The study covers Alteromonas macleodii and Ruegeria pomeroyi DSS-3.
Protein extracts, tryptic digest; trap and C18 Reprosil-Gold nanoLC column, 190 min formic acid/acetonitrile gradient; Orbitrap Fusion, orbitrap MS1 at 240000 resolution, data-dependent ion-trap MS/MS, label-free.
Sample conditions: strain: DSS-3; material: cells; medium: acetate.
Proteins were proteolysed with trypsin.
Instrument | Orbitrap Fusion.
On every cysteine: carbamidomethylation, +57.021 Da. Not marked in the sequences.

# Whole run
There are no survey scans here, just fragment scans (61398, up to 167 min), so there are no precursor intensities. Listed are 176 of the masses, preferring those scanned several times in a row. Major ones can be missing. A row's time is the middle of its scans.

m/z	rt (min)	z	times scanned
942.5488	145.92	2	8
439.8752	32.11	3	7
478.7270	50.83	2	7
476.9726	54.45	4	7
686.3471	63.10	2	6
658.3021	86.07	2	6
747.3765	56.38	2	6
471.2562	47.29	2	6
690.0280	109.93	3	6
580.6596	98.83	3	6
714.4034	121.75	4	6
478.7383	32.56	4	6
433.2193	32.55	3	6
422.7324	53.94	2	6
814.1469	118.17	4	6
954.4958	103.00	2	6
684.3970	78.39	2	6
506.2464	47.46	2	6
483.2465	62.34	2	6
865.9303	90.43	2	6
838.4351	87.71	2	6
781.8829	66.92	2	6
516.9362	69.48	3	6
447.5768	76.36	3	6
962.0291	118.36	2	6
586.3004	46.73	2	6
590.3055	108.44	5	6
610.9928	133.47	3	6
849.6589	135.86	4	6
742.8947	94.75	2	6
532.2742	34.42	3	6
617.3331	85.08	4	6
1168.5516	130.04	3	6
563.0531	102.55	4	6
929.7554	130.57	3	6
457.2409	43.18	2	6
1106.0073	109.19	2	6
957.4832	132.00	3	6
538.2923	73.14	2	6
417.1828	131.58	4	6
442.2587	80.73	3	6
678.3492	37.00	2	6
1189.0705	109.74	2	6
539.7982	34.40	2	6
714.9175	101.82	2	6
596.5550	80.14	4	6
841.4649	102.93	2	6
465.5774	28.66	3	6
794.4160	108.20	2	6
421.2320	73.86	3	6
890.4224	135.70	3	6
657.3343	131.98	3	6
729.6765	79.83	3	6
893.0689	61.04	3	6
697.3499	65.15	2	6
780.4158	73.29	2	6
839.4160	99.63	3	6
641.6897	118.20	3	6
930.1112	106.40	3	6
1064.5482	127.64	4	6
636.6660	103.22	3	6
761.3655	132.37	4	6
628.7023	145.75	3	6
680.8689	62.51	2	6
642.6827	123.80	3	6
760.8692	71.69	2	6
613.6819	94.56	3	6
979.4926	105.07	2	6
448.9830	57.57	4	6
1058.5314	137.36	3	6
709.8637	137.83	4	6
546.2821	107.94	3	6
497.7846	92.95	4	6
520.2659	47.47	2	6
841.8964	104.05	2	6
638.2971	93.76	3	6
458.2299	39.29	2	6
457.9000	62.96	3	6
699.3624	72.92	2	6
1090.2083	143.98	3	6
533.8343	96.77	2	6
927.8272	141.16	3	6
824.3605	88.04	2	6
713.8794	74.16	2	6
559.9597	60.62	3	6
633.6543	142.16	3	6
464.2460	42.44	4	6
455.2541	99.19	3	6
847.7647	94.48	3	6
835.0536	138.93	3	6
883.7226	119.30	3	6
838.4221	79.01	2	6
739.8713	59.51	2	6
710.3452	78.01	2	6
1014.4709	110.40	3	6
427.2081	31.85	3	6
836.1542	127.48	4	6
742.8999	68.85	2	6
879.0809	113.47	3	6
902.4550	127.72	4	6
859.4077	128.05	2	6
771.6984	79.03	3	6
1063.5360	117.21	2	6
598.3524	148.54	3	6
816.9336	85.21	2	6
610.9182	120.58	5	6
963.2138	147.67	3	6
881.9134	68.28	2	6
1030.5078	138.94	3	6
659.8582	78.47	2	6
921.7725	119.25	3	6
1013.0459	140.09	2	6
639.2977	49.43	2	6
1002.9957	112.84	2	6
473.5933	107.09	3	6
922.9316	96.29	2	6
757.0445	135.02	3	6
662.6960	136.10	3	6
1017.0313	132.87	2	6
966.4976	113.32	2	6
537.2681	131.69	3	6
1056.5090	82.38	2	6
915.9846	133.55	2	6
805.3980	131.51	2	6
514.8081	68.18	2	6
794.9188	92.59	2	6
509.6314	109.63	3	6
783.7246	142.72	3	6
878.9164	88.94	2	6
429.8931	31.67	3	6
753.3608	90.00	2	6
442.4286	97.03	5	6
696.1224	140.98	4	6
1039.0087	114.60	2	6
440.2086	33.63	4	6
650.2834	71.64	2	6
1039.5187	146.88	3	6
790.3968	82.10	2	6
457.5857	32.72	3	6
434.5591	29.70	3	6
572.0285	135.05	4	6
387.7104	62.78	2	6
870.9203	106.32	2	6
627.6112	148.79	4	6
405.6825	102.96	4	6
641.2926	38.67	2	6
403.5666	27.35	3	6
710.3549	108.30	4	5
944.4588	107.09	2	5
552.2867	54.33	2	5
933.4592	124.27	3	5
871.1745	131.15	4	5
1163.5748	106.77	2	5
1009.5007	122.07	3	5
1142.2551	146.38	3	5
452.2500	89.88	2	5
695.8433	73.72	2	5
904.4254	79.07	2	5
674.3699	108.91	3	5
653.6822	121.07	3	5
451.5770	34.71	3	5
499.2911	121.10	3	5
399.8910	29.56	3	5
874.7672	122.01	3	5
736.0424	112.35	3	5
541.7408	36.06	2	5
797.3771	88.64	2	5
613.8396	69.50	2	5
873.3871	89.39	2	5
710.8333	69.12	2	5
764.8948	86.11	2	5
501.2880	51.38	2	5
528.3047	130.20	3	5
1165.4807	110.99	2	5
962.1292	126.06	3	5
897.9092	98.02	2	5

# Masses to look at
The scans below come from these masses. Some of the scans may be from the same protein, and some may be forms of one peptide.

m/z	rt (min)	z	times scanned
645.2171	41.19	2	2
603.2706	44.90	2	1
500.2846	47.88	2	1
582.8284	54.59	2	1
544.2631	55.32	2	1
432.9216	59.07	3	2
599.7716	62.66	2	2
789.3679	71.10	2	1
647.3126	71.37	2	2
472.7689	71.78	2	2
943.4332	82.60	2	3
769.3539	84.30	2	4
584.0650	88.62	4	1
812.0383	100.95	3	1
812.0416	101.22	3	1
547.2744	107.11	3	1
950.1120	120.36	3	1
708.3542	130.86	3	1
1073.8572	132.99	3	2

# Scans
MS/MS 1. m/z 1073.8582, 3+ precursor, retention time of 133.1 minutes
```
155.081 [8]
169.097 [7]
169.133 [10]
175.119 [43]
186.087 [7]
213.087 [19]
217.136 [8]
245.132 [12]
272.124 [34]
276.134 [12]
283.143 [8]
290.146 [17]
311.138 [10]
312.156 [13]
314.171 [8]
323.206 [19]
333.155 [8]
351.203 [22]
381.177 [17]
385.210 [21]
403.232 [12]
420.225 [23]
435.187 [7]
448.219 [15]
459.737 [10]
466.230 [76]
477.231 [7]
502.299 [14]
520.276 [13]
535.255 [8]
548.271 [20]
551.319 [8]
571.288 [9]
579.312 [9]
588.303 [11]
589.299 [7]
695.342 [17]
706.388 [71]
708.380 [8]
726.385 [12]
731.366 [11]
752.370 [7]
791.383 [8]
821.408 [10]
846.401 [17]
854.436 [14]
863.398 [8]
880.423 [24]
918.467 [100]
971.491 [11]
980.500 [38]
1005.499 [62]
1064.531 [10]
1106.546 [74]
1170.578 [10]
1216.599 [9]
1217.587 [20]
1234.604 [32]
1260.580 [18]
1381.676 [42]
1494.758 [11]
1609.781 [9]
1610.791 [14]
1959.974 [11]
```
Suggested sequence: AAELYFGQPDPAPGPVDIFQTSPDGFVIDR (confidence 99%)
Peak identities:
175.12  y1
290.15  y2
403.23  y3
502.30  y4
706.39  y6
821.41  y7
918.47  y8
459.74  y8++
1005.50  y9
1106.55  y10
1234.60  y11
1381.68  y12
1494.76  y13
1609.78  y14
1959.97  y18
980.50  y18++
1064.53  y20++
1170.58  y22++
272.12  b3
385.21  b4
548.27  b5
695.34  b6
880.42  b8
1260.58  b12
1610.79  b16
1216.60  y11-H2O
1217.59  y11-NH3
971.49  y18-H2O++
863.40  b8-NH3
520.28  a5
155.08  int. PG
169.10  int. PA
186.09  int. GQ
213.09  int. PD
276.13  int. FQ
283.14  int. GQP
311.14  int. YF
312.16  int. PVD
314.17  int. AEL
333.16  int. FGQ
351.20  int. PGPV
381.18  int. PDPA
420.23  int. PAPGP
466.23  int. PGPVD
477.23  int. AELY
535.26  int. PDPAPG
579.31  int. PGPVDI

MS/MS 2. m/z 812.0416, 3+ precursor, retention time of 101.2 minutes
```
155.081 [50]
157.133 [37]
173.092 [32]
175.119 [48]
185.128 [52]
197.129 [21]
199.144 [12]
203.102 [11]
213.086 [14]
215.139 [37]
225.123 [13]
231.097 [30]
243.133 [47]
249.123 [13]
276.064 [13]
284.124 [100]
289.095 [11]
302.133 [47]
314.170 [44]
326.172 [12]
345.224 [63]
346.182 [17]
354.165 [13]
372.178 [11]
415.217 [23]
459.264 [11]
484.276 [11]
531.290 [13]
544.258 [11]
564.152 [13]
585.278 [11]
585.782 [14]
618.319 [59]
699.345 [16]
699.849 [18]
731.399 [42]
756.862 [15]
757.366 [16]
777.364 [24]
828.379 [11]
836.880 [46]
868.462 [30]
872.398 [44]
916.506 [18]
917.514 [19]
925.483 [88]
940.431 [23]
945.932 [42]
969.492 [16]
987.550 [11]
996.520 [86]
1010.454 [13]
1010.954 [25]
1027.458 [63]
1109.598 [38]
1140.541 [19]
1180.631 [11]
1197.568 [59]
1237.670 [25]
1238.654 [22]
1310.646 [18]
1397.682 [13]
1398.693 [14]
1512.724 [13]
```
Suggested sequence: ATELEFACDCGALAGHLSADAVR (confidence 99%)
Peak identities:
175.12  y1
345.22  y3
531.29  y5
618.32  y6
731.40  y7
868.46  y8
925.48  y9
996.52  y10
1109.60  y11
1180.63  y12
1237.67  y13
1397.68  y14
699.35  y14++
1512.72  y15
756.86  y15++
836.88  y16++
872.40  y17++
945.93  y18++
1010.45  y19++
173.09  b2
302.13  b3
415.22  b4
544.26  b5
155.08  b2-H2O
284.12  b3-H2O
203.10  int. TE-CO
213.09  int. TE-H2O
215.14  int. EL-CO
225.12  int. EL-H2O
231.10  int. TE
243.13  int. EL
276.06  int. CD
289.10  int. CGA
354.17  int. ELE-H2O
372.18  int. ELE
699.85  y14++ isotope
757.37  y15++ isotope
1010.95  y19++ isotope
1398.69  y14 isotope
Likely interfering peptide: ALEIGLSYCSAIGGGR/2 at m/z 812.41, with b2 185.13, b3 314.17, y4 346.18, y5 459.26, b5 484.28, y8 777.36, y9 940.43, y10 1027.46, y11 1140.54, y12 1197.57, y13 1310.65

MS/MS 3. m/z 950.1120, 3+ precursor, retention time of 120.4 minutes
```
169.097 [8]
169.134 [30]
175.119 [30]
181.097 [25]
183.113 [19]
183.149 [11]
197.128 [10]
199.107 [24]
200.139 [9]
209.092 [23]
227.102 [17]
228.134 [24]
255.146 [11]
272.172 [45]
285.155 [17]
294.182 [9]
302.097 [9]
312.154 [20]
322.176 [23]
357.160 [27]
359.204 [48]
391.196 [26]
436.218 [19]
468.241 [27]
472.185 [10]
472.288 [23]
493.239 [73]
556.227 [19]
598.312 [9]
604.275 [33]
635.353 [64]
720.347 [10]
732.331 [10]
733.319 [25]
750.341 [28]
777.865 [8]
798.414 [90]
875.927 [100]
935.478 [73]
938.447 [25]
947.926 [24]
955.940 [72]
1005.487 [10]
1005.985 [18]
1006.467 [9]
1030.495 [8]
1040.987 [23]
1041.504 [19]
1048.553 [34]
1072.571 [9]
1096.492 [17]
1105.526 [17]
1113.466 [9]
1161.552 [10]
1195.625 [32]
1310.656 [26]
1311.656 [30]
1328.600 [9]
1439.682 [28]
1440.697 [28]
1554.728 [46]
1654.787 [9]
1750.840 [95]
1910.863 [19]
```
Suggested sequence: EPLNGQEAVCPVDEDFLHYYLSPR (confidence 99%)
Peak identities:
175.12  y1
272.17  y2
359.20  y3
472.29  y4
635.35  y5
798.41  y6
935.48  y7
468.24  y7++
1048.55  y8
1195.63  y9
598.31  y9++
1310.66  y10
1439.68  y11
720.35  y11++
1554.73  y12
777.87  y12++
1750.84  y14
875.93  y14++
1910.86  y15
955.94  y15++
1005.49  y16++
1040.99  y17++
1105.53  y18++
227.10  b2
938.45  b9
255.15  y2-NH3
228.13  y4-NH3++
391.20  y6-NH3++
1096.49  y18-H2O++
209.09  b2-H2O
322.18  b3-H2O
436.22  b4-H2O
493.24  b5-H2O
750.34  b7-H2O
1328.60  b23-H2O++
199.11  a2
169.13  int. PV-CO
197.13  int. PV
285.16  int. LNG
312.15  int. PVD
357.16  int. VCP
472.19  int. CPVD
556.23  int. PVDED
1005.99  y16++ isotope
1311.66  y10 isotope
1440.70  y11 isotope

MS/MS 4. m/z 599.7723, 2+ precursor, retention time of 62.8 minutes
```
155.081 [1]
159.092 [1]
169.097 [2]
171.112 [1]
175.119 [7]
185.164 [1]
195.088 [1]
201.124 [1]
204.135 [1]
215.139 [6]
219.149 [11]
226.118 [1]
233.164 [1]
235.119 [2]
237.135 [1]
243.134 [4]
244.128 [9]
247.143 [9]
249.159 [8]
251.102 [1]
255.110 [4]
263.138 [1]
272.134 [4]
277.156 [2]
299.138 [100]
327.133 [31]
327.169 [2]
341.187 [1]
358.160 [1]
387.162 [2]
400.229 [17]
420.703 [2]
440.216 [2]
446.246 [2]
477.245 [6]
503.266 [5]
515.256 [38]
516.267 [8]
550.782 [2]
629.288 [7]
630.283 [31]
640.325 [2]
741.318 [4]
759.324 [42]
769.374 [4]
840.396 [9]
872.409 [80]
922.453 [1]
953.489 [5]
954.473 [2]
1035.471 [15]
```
Suggested sequence: YYLEDDRPAG (confidence 99%)
Peak identities:
244.13  y3
400.23  y4
515.26  y5
630.28  y6
759.32  y7
872.41  y8
1035.47  y9
327.13  b2
440.22  b3
226.12  y3-H2O
741.32  y7-H2O
299.14  a2
169.10  int. PA
215.14  int. LE-CO
243.13  int. LE
249.16  int. YL-CO
272.13  int. DR
277.16  int. YL
358.16  int. LED
387.16  int. DDR

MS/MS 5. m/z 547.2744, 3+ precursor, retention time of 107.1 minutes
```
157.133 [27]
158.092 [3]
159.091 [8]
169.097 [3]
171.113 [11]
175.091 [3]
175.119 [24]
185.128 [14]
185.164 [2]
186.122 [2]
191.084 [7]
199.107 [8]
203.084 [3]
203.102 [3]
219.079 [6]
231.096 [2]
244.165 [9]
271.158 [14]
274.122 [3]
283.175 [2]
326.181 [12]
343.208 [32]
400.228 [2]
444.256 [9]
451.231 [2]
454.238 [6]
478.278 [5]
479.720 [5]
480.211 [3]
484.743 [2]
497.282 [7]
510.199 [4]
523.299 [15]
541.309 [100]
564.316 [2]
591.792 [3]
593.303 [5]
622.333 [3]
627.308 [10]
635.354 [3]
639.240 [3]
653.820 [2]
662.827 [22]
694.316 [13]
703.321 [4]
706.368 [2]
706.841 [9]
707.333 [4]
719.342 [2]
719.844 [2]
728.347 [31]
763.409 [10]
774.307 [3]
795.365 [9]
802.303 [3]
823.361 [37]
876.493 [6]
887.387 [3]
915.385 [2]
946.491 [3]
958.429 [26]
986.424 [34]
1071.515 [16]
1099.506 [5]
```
Suggested sequence: no confident match

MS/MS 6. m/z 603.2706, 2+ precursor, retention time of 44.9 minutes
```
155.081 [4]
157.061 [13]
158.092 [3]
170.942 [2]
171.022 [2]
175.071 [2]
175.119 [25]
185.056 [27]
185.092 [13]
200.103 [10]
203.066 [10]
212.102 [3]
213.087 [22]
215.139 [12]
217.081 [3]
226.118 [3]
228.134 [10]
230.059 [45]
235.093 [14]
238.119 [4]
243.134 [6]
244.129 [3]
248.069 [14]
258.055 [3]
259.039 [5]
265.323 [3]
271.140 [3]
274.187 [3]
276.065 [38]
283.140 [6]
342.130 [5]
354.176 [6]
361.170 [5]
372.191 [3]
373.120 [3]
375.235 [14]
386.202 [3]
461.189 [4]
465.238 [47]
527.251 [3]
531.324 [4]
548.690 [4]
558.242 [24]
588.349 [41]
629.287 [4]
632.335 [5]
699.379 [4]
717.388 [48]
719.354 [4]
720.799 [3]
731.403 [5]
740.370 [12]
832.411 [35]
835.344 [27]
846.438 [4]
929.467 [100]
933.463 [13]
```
Suggested sequence: CDPDEGGVTVR as its M+1 isotope (confidence 99%)
Peak identities:
175.12  y1
274.19  y2
375.24  y3
531.32  y5
588.35  y6
717.39  y7
832.41  y8
929.47  y9
465.24  y9++
276.07  b2
373.12  b3
158.09  y1-NH3
699.38  y7-H2O
258.06  b2-H2O
248.07  a2
185.09  int. DP-CO
213.09  int. DP
342.13  int. PDE

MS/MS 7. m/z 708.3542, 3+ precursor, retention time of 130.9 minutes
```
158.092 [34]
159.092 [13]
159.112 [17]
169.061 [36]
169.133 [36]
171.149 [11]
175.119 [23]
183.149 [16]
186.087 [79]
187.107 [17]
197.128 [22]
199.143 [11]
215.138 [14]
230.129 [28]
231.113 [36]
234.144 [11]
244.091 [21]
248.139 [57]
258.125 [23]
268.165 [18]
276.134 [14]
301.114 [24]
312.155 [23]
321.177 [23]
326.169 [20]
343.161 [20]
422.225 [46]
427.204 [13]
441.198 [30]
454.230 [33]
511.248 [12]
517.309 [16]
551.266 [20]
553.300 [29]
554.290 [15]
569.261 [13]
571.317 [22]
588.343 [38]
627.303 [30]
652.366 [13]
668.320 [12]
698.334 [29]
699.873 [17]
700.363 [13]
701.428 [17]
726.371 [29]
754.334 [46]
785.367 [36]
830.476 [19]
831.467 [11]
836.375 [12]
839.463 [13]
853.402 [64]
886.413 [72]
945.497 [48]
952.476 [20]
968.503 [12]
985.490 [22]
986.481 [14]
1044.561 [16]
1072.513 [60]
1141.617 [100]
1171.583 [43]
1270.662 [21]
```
Suggested sequence: NADPIDQVVVSVTSFETSSK (confidence 99%)
Peak identities:
234.14  y2
321.18  y3
422.23  y4
551.27  y5
276.13  y5++
698.33  y6
785.37  y7
886.41  y8
985.49  y9
1072.51  y10
1171.58  y11
1270.66  y12
186.09  b2
301.11  b3
511.25  b5
754.33  b7
853.40  b8
952.48  b9
169.06  b2-NH3
836.38  b8-NH3
158.09  a2
159.11  int. VS-CO
171.15  int. VV-CO
187.11  int. VS
199.14  int. VV
244.09  int. DQ
326.17  int. DPI
343.16  int. DQV
441.20  int. DPID
454.23  int. PIDQ
553.30  int. PIDQV
652.37  int. PIDQVV

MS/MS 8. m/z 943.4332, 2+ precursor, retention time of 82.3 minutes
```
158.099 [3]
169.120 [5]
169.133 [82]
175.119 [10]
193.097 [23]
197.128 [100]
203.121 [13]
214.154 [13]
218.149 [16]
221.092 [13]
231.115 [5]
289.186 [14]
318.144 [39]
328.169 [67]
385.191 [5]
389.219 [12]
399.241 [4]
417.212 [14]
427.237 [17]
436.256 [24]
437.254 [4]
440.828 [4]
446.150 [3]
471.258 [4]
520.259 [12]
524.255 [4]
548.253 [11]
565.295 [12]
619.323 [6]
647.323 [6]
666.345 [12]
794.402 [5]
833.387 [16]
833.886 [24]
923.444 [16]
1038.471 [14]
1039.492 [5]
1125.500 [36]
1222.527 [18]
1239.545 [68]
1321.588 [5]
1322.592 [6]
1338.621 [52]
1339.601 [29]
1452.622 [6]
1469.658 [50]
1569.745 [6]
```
Suggested sequence: GYPVMVNSDEQTEFAAK (confidence 99%)
Peak identities:
218.15  y2
289.19  y3
436.26  y4
565.30  y5
666.35  y6
794.40  y7
923.44  y8
1038.47  y9
1125.50  y10
1239.55  y11
1338.62  y12
1469.66  y13
833.39  y15++
221.09  b2
318.14  b3
417.21  b4
548.25  b5
647.32  b6
1222.53  y11-NH3
1452.62  y13-NH3
193.10  a2
389.22  a4
520.26  a5
619.32  a6
169.13  int. PV-CO
197.13  int. PV
203.12  int. VM-CO
231.12  int. VM
328.17  int. PVM
427.24  int. PVMV
446.15  int. NSDE
833.89  y15++ isotope

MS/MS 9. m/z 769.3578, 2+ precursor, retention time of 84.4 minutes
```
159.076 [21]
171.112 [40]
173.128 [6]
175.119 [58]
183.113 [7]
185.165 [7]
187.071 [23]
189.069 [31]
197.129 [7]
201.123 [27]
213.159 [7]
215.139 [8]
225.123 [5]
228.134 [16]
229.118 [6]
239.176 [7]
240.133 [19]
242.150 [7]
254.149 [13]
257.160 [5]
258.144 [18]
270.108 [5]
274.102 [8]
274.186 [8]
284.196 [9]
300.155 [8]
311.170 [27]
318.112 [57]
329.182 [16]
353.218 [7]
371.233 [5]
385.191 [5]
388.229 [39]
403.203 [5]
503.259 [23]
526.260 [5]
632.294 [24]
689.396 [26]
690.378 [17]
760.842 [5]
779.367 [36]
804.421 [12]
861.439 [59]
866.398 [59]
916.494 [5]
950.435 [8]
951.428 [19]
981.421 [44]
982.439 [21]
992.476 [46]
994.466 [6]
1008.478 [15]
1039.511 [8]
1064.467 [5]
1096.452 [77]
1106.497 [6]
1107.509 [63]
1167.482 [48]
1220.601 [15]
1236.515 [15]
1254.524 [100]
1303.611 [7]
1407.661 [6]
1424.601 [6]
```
Suggested sequence: LGLSADDSFEDNVR (confidence 99%)
Peak identities:
175.12  y1
274.19  y2
388.23  y3
503.26  y4
632.29  y5
779.37  y6
866.40  y7
981.42  y8
1096.45  y9
1167.48  y10
1254.52  y11
1424.60  y13
171.11  b2
284.20  b3
371.23  b4
257.16  y2-NH3
1236.52  y11-H2O
353.22  b4-H2O
760.84  prec-NH3++
159.08  int. SA
173.13  int. LS-CO
183.11  int. LS-H2O
187.07  int. AD
201.12  int. LS
240.13  int. GLS-H2O
258.14  int. GLS
274.10  int. SAD
329.18  int. GLSA
Likely interfering peptide: MGEIDMGDTNSIVR/2 at m/z 769.35, with b2 189.07, b3 318.11, y6 689.40, y7 804.42, y8 861.44, y9 992.48, y10 1107.51

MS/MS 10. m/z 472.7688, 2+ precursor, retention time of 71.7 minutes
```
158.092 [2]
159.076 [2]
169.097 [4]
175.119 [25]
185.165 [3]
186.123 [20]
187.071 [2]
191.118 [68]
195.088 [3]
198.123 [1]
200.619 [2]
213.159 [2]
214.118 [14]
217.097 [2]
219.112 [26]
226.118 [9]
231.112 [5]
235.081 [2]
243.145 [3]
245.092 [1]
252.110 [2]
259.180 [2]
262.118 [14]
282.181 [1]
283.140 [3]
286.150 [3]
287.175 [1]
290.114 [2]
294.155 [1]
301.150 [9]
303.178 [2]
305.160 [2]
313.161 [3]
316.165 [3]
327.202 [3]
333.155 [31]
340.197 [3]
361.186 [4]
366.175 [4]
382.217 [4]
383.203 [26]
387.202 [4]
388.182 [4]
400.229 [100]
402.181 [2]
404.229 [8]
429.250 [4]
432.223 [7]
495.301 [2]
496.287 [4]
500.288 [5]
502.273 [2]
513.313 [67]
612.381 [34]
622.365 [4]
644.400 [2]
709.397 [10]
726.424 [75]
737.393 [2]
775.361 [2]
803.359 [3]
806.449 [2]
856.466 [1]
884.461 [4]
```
Suggested sequence: AFNVIPQR (confidence 99%)
Peak identities:
175.12  y1
303.18  y2
400.23  y3
513.31  y4
612.38  y5
726.42  y6
219.11  b2
333.16  b3
432.22  b4
158.09  y1-NH3
286.15  y2-NH3
382.22  y3-H2O
383.20  y3-NH3
495.30  y4-H2O
496.29  y4-NH3
709.40  y6-NH3
856.47  y7-NH3
191.12  a2
305.16  a3
404.23  a4
185.17  int. VI-CO
186.12  int. NV-CO
198.12  int. PQ-CO
213.16  int. VI
214.12  int. NV
226.12  int. PQ
262.12  int. FN
327.20  int. NVI
361.19  int. FNV

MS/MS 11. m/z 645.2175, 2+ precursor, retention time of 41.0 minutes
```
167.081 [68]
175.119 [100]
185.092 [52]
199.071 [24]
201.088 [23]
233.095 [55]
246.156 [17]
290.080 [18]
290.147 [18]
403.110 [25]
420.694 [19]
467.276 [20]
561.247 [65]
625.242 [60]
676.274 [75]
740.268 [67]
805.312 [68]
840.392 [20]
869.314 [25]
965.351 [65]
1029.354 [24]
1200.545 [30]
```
Suggested sequence: EMCEDGM(ox)MDR (confidence 50%); alternatively EMCEDGMM(ox)DR (confidence 50%)
Peak identities for the first candidate:
175.12  y1
290.15  y2
625.24  y5
740.27  y6
869.31  y7
1029.35  y8
561.25  y5-CH4SO
676.27  y6-CH4SO
805.31  y7-CH4SO
965.35  y8-CH4SO
403.11  b3-H2O
233.10  a2

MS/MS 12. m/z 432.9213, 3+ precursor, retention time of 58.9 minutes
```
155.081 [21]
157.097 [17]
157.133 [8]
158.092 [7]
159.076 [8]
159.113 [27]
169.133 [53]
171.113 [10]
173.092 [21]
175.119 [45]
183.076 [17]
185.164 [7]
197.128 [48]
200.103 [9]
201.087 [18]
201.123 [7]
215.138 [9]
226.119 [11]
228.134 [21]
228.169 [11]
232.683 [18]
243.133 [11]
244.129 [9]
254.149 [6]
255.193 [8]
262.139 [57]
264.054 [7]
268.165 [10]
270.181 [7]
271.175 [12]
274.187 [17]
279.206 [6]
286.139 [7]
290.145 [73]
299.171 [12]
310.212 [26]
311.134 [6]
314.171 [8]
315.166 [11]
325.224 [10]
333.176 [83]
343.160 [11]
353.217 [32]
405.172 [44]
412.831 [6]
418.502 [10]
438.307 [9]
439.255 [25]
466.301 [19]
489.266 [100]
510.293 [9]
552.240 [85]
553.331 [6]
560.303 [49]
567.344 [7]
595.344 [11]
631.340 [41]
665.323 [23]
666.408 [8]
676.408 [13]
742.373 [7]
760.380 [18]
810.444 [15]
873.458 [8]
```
Suggested sequence: no reliable match

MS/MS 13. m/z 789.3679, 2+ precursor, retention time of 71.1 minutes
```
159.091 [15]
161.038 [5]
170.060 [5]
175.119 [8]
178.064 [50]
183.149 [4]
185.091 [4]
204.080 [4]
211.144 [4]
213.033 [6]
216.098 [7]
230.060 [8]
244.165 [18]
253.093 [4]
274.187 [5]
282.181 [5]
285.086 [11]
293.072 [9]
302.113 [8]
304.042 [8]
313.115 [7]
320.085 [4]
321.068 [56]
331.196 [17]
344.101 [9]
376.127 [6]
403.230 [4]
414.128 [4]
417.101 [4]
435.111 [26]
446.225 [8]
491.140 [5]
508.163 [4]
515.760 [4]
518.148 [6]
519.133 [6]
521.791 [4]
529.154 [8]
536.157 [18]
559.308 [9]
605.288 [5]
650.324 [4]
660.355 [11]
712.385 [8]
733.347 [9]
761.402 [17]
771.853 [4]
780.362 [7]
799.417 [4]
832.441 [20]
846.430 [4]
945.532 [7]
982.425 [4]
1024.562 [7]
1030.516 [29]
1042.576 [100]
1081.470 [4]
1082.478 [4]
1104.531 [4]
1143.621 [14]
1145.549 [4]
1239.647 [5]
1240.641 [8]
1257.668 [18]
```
Suggested sequence: CCNTPLATTLDSPK (confidence 99%)
Peak identities:
244.17  y2
331.20  y3
446.23  y4
559.31  y5
660.36  y6
761.40  y7
832.44  y8
945.53  y9
1042.58  y10
521.79  y10++
1143.62  y11
1257.67  y12
321.07  b2
435.11  b3
536.16  b4
1024.56  y10-H2O
1239.65  y12-H2O
1240.64  y12-NH3
417.10  b3-H2O
518.15  b4-H2O
519.13  b4-NH3
293.07  a2
508.16  a4
780.36  prec-H2O++
183.15  int. PL-CO
185.09  int. SP
211.14  int. PL
216.10  int. NT
282.18  int. PLA
376.13  int. CNT
Likely interfering peptide: WDEDPSIQSDEVR/2 at m/z 788.34, with y1 175.12, y2 274.19, b2 302.11, y3 403.23, y5 605.29, y6 733.35, y7 846.43, y9 1030.52

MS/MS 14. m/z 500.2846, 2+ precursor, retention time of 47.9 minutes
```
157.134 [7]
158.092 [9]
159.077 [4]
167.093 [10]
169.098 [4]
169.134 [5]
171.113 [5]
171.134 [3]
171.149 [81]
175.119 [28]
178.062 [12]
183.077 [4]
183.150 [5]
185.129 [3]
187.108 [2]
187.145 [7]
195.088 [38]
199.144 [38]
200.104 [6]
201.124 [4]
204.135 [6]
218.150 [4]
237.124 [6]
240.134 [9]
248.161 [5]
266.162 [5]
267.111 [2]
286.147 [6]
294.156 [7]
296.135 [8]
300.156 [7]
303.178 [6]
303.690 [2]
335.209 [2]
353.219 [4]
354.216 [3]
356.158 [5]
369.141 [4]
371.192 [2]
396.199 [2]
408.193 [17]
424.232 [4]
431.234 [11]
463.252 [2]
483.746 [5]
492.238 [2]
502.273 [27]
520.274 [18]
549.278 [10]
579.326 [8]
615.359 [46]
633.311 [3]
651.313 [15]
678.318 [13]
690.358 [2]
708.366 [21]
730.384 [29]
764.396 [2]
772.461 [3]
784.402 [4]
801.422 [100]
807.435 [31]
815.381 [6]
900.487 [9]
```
Suggested sequence: VVADLAQQR (confidence 99%)
Peak identities:
175.12  y1
303.18  y2
431.23  y3
502.27  y4
615.36  y5
730.38  y6
801.42  y7
900.49  y8
199.14  b2
158.09  y1-NH3
784.40  y7-NH3
807.44  b8-H2O
171.15  a2
157.13  int. LA-CO
171.11  int. VA
185.13  int. LA
200.10  int. AQ
300.16  int. ADL
371.19  int. ADLA
Likely interfering peptide: TGHKPITLMGGGTTK/3 at m/z 500.27, with b2 159.08, y2 248.16, b3 296.14, b4 424.23, y5 463.25, y6 520.27, y7 651.31, y8 764.40

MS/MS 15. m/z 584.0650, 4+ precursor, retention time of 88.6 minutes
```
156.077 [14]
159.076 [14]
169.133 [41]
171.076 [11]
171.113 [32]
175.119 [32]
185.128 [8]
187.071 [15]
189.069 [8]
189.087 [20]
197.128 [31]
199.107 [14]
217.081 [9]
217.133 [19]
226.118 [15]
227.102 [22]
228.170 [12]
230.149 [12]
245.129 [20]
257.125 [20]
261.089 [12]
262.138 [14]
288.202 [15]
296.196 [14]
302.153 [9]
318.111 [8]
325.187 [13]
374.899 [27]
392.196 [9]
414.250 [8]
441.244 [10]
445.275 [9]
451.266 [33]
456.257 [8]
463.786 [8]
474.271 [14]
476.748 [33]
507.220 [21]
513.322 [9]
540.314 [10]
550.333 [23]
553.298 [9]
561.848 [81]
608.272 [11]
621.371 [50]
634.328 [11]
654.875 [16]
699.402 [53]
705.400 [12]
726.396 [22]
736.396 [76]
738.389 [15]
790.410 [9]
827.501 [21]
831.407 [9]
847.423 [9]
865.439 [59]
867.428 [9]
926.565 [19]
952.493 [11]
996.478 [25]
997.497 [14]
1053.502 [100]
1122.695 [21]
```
Suggested sequence: KTPFFDTSTGEPVVKPQVLDK (confidence 99%)
Peak identities:
262.14  y2
699.40  y6
827.50  y7
414.25  y7++
926.57  y8
463.79  y8++
513.32  y9++
1122.70  y10
561.85  y10++
374.90  y10+++
654.88  y12++
705.40  y13++
230.15  b2
474.27  b4
456.26  b4-H2O
296.20  int. PVV
325.19  int. PQV
392.20  int. PFF
507.22  int. PFFD
553.30  int. PQVLD
608.27  int. PFFDT

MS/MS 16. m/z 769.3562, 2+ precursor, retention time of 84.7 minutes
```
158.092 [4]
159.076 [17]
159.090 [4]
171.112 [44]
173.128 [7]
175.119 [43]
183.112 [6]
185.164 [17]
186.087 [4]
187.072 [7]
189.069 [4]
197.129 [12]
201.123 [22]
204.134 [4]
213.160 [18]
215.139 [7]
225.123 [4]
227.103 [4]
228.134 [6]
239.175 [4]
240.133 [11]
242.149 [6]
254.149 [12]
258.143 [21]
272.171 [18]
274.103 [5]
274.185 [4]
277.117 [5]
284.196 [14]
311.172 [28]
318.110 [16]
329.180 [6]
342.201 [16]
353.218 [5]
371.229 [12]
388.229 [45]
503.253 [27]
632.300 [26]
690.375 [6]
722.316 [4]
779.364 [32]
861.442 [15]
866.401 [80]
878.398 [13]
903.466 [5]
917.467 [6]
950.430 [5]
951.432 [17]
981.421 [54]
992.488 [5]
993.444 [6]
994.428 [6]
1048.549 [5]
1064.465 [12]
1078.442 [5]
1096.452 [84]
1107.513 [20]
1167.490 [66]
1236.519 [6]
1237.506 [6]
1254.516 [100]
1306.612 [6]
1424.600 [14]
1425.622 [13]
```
Same precursor as scan 9 and at about the same time. Recurring here: scan 9's y5, y6, y7, y8, y9, y10, y11 and y13.
Suggested sequence: LGLSADDSFEDNVR (confidence 99%)
Peak identities:
175.12  y1
274.19  y2
388.23  y3
503.25  y4
632.30  y5
779.36  y6
866.40  y7
981.42  y8
1096.45  y9
1167.49  y10
1254.52  y11
1424.60  y13
171.11  b2
284.20  b3
371.23  b4
158.09  y1-NH3
1078.44  y9-H2O
1236.52  y11-H2O
1237.51  y11-NH3
353.22  b4-H2O
159.08  int. SA
173.13  int. LS-CO
183.11  int. LS-H2O
187.07  int. AD
201.12  int. LS
240.13  int. GLS-H2O
258.14  int. GLS
274.10  int. SAD
277.12  int. FE
329.18  int. GLSA

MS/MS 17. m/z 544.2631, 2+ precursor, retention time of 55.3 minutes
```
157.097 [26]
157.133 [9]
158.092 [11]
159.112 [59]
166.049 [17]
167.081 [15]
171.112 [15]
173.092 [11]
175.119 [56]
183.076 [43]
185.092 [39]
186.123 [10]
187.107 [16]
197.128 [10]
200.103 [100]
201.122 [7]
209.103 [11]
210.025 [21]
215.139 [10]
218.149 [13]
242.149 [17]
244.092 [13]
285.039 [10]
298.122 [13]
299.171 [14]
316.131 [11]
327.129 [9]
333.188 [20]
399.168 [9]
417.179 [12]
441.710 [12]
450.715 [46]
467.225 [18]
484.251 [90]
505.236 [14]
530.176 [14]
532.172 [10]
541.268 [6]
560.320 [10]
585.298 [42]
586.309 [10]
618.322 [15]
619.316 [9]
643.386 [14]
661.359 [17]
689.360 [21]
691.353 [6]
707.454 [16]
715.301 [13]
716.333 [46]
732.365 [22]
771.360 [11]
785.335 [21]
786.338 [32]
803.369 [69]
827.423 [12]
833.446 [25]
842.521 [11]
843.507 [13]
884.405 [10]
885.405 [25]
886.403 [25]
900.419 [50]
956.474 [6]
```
Suggested sequence: unknown

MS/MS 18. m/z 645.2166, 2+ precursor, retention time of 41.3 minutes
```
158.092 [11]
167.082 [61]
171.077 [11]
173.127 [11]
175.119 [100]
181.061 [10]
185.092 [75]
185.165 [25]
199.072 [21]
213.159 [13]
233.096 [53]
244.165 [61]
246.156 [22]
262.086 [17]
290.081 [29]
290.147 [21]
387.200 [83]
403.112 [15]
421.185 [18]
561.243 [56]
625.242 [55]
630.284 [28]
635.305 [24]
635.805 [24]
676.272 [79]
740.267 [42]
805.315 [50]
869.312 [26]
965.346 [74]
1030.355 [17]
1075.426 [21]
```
Suggested sequence: EMCEDGM(ox)MDR (confidence 90%); alternatively EMCEDGMM(ox)DR (confidence 5%)
Peak identities for the first candidate:
175.12  y1
290.15  y2
421.19  y3
625.24  y5
740.27  y6
869.31  y7
158.09  y1-NH3
561.24  y5-CH4SO
676.27  y6-CH4SO
805.32  y7-CH4SO
965.35  y8-CH4SO
403.11  b3-H2O
233.10  a2

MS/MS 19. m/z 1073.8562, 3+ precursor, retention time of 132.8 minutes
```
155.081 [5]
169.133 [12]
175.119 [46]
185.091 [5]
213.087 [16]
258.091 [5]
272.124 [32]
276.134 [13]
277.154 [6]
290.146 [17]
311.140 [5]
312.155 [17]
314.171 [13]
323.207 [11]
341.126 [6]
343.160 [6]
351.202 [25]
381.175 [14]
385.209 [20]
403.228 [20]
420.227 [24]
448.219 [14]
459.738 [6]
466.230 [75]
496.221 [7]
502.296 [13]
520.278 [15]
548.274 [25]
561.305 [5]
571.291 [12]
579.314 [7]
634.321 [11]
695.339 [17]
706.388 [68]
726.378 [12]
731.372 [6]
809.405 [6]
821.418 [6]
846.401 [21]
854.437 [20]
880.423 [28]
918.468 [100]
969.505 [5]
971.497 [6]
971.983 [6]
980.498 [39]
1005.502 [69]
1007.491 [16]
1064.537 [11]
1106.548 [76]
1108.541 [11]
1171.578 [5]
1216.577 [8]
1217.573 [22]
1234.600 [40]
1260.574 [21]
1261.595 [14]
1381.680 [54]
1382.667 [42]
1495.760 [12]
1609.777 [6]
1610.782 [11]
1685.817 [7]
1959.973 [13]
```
Same precursor as scan 1 and at about the same time. Shared peaks include scan 1's y9, y10, y11, y12, y14, y18, y18++ and y20++.
Suggested sequence: AAELYFGQPDPAPGPVDIFQTSPDGFVIDR (confidence 99%)
Peak identities:
175.12  y1
290.15  y2
403.23  y3
502.30  y4
706.39  y6
821.42  y7
918.47  y8
459.74  y8++
1005.50  y9
1106.55  y10
1234.60  y11
1381.68  y12
1609.78  y14
1959.97  y18
980.50  y18++
1064.54  y20++
272.12  b3
385.21  b4
548.27  b5
695.34  b6
880.42  b8
1260.57  b12
1610.78  b16
1217.57  y11-NH3
971.50  y18-H2O++
971.98  y18-NH3++
1007.49  y19-NH3++
520.28  a5
155.08  int. PG
185.09  int. SP
213.09  int. PD
276.13  int. FQ
277.15  int. LY
311.14  int. YF
312.16  int. PVD
314.17  int. AEL
351.20  int. PGPV
381.18  int. PDPA
420.23  int. PAPGP
466.23  int. PGPVD
496.22  int. YFGQ
579.31  int. PGPVDI

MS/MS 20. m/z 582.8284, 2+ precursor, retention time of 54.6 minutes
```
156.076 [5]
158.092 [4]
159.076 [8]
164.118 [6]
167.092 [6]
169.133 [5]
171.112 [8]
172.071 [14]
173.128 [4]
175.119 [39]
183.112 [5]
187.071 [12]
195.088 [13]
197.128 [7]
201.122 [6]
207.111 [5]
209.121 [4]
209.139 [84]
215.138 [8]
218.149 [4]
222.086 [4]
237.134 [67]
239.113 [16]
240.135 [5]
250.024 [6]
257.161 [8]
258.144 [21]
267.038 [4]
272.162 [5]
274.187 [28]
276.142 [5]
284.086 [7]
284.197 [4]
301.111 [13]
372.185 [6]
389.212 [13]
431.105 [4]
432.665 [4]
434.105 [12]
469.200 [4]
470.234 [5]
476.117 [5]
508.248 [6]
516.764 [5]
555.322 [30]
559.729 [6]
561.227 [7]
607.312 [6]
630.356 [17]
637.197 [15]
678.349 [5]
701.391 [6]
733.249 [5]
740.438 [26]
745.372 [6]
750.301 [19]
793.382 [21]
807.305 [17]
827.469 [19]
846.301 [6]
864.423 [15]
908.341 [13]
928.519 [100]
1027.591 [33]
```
Suggested sequence: HVTSPQALVGR (confidence 98%)
Peak identities:
175.12  y1
740.44  y7
827.47  y8
928.52  y9
1027.59  y10
237.13  b2
158.09  y1-NH3
209.14  a2
173.13  int. VT-CO
183.11  int. VT-H2O
201.12  int. VT
284.20  int. ALV

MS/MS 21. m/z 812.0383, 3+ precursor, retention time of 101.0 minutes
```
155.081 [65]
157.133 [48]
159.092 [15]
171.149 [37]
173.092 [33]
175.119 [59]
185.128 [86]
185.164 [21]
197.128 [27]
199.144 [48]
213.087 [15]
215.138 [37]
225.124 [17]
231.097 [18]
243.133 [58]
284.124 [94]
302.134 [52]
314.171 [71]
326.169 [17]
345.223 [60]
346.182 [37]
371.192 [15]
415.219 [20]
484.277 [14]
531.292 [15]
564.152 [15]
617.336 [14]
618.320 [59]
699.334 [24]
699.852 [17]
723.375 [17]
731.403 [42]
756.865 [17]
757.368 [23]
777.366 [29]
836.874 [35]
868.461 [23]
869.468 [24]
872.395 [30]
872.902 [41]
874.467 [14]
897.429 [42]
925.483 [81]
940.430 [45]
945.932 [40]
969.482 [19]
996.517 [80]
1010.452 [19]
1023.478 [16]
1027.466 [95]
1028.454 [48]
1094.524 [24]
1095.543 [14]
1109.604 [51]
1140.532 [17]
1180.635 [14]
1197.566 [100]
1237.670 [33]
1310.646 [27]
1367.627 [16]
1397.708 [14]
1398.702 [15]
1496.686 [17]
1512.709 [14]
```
The same precursor as scan 2 and at about the same time. Shared peaks include that scan's y13, y14, y15, y15++, y16++, y17++, y18++ and y19++.
Suggested sequence: ATELEFACDCGALAGHLSADAVR (confidence 99%)
Peak identities:
175.12  y1
345.22  y3
531.29  y5
618.32  y6
731.40  y7
868.46  y8
925.48  y9
996.52  y10
1109.60  y11
1180.64  y12
1237.67  y13
1397.71  y14
1512.71  y15
756.87  y15++
836.87  y16++
872.40  y17++
945.93  y18++
1010.45  y19++
173.09  b2
302.13  b3
415.22  b4
155.08  b2-H2O
284.12  b3-H2O
213.09  int. TE-H2O
215.14  int. EL-CO
225.12  int. EL-H2O
231.10  int. TE
243.13  int. EL
757.37  y15++ isotope
869.47  y8 isotope
872.90  y17++ isotope
1398.70  y14 isotope
Likely interfering peptide: ALEIGLSYCSAIGGGR/2 at m/z 812.41, with b2 185.13, b3 314.17, y4 346.18, b5 484.28, y7 617.34, y8 777.37, y9 940.43, y10 1027.47, y12 1197.57, y13 1310.65

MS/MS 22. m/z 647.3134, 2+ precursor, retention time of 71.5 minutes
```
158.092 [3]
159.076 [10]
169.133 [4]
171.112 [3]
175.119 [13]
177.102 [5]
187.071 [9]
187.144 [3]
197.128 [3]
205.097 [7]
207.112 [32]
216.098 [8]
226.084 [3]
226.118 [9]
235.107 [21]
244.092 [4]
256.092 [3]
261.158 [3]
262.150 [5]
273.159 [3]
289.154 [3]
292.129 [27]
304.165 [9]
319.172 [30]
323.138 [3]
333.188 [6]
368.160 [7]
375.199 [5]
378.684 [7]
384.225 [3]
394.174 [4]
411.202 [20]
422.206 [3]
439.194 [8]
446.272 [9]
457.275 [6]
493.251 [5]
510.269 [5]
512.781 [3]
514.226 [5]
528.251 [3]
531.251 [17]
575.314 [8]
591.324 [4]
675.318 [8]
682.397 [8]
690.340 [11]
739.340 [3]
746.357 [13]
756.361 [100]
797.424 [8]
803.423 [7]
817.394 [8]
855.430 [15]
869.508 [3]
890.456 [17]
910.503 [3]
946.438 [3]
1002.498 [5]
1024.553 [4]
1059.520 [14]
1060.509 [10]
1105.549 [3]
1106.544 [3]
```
Suggested sequence: AYGFVPQPDGSR (confidence 99%)
Peak identities:
175.12  y1
262.15  y2
319.17  y3
531.25  y5
756.36  y7
378.68  y7++
855.43  y8
1002.50  y9
1059.52  y10
235.11  b2
292.13  b3
439.19  b4
158.09  y1-NH3
514.23  y5-NH3
739.34  y7-NH3
207.11  a2
411.20  a4
169.13  int. VP-CO
177.10  int. GF-CO
197.13  int. VP
205.10  int. GF
226.12  int. PQ
304.17  int. GFV
368.16  int. YGF
Likely interfering peptide: DASQSLDEIASR/2 at m/z 646.31, with b2 187.07, y3 333.19, y4 446.27, y5 575.31, y6 690.34, y7 803.42, y8 890.46, y10 1105.55

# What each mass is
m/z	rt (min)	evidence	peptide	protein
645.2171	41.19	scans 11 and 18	EMCEDGM(ox)MDR (site uncertain)	Amidohydrolase family protein (Q5LPP0)
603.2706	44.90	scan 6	CDPDEGGVTVR as its M+1 isotope	FAD dependent oxidoreductase domain-containing protein (Q5LW01)
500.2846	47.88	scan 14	VVADLAQQR	FAD dependent oxidoreductase domain-containing protein (Q5LW01)
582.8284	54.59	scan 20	HVTSPQALVGR	FAD dependent oxidoreductase domain-containing protein (Q5LW01)
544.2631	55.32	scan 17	unassigned	-
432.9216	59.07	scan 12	unassigned	-
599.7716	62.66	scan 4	YYLEDDRPAG	NAD-dependent epimerase/dehydratase domain-containing protein (Q5LQR7)
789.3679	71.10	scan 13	CCNTPLATTLDSPK	CENP-V/GFA domain-containing protein (Q5LTX0)
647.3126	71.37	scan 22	AYGFVPQPDGSR	CENP-V/GFA domain-containing protein (Q5LTX0)
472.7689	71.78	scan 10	AFNVIPQR	Amidohydrolase family protein (Q5LPP0)
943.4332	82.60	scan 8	GYPVMVNSDEQTEFAAK	Amidohydrolase family protein (Q5LPP0)
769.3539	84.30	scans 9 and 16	LGLSADDSFEDNVR	NAD-dependent epimerase/dehydratase domain-containing protein (Q5LQR7)
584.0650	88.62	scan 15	KTPFFDTSTGEPVVKPQVLDK	CENP-V/GFA domain-containing protein (Q5LTX0)
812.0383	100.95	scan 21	ATELEFACDCGALAGHLSADAVR	CENP-V/GFA domain-containing protein (Q5LTX0)
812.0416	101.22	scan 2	ATELEFACDCGALAGHLSADAVR	CENP-V/GFA domain-containing protein (Q5LTX0)
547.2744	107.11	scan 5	unassigned	-
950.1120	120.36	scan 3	EPLNGQEAVCPVDEDFLHYYLSPR	NAD-dependent epimerase/dehydratase domain-containing protein (Q5LQR7)
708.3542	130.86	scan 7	NADPIDQVVVSVTSFETSSK	Amidohydrolase family protein (Q5LPP0)
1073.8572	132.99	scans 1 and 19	AAELYFGQPDPAPGPVDIFQTSPDGFVIDR	CENP-V/GFA domain-containing protein (Q5LTX0)

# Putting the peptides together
- Scans 1, 2, 13, 15, 19, 21 and 22: 5 peptides of CENP-V/GFA domain-containing protein (SPO1290, Q5LTX0). These scans cover residues 6-28, 42-71, 93-106, 128-139 and 166-186 of its 194 residues.
- Scans 3, 4, 9 and 16: 3 peptides of NAD-dependent epimerase/dehydratase domain-containing protein (SPO2421, Q5LQR7). These scans cover residues 198-221 and 299-322 of its 322 residues.
- Scans 6, 14 and 20: 3 peptides of FAD dependent oxidoreductase domain-containing protein (SPO0543, Q5LW01). These scans cover residues 200-210, 230-240 and 394-402 of its 417 residues.
- Scans 7, 8, 10, 11 and 18: 4 peptides of Amidohydrolase family protein (SPO2808, Q5LPP0). These scans cover residues 146-155, 227-254 and 298-314 of its 387 residues.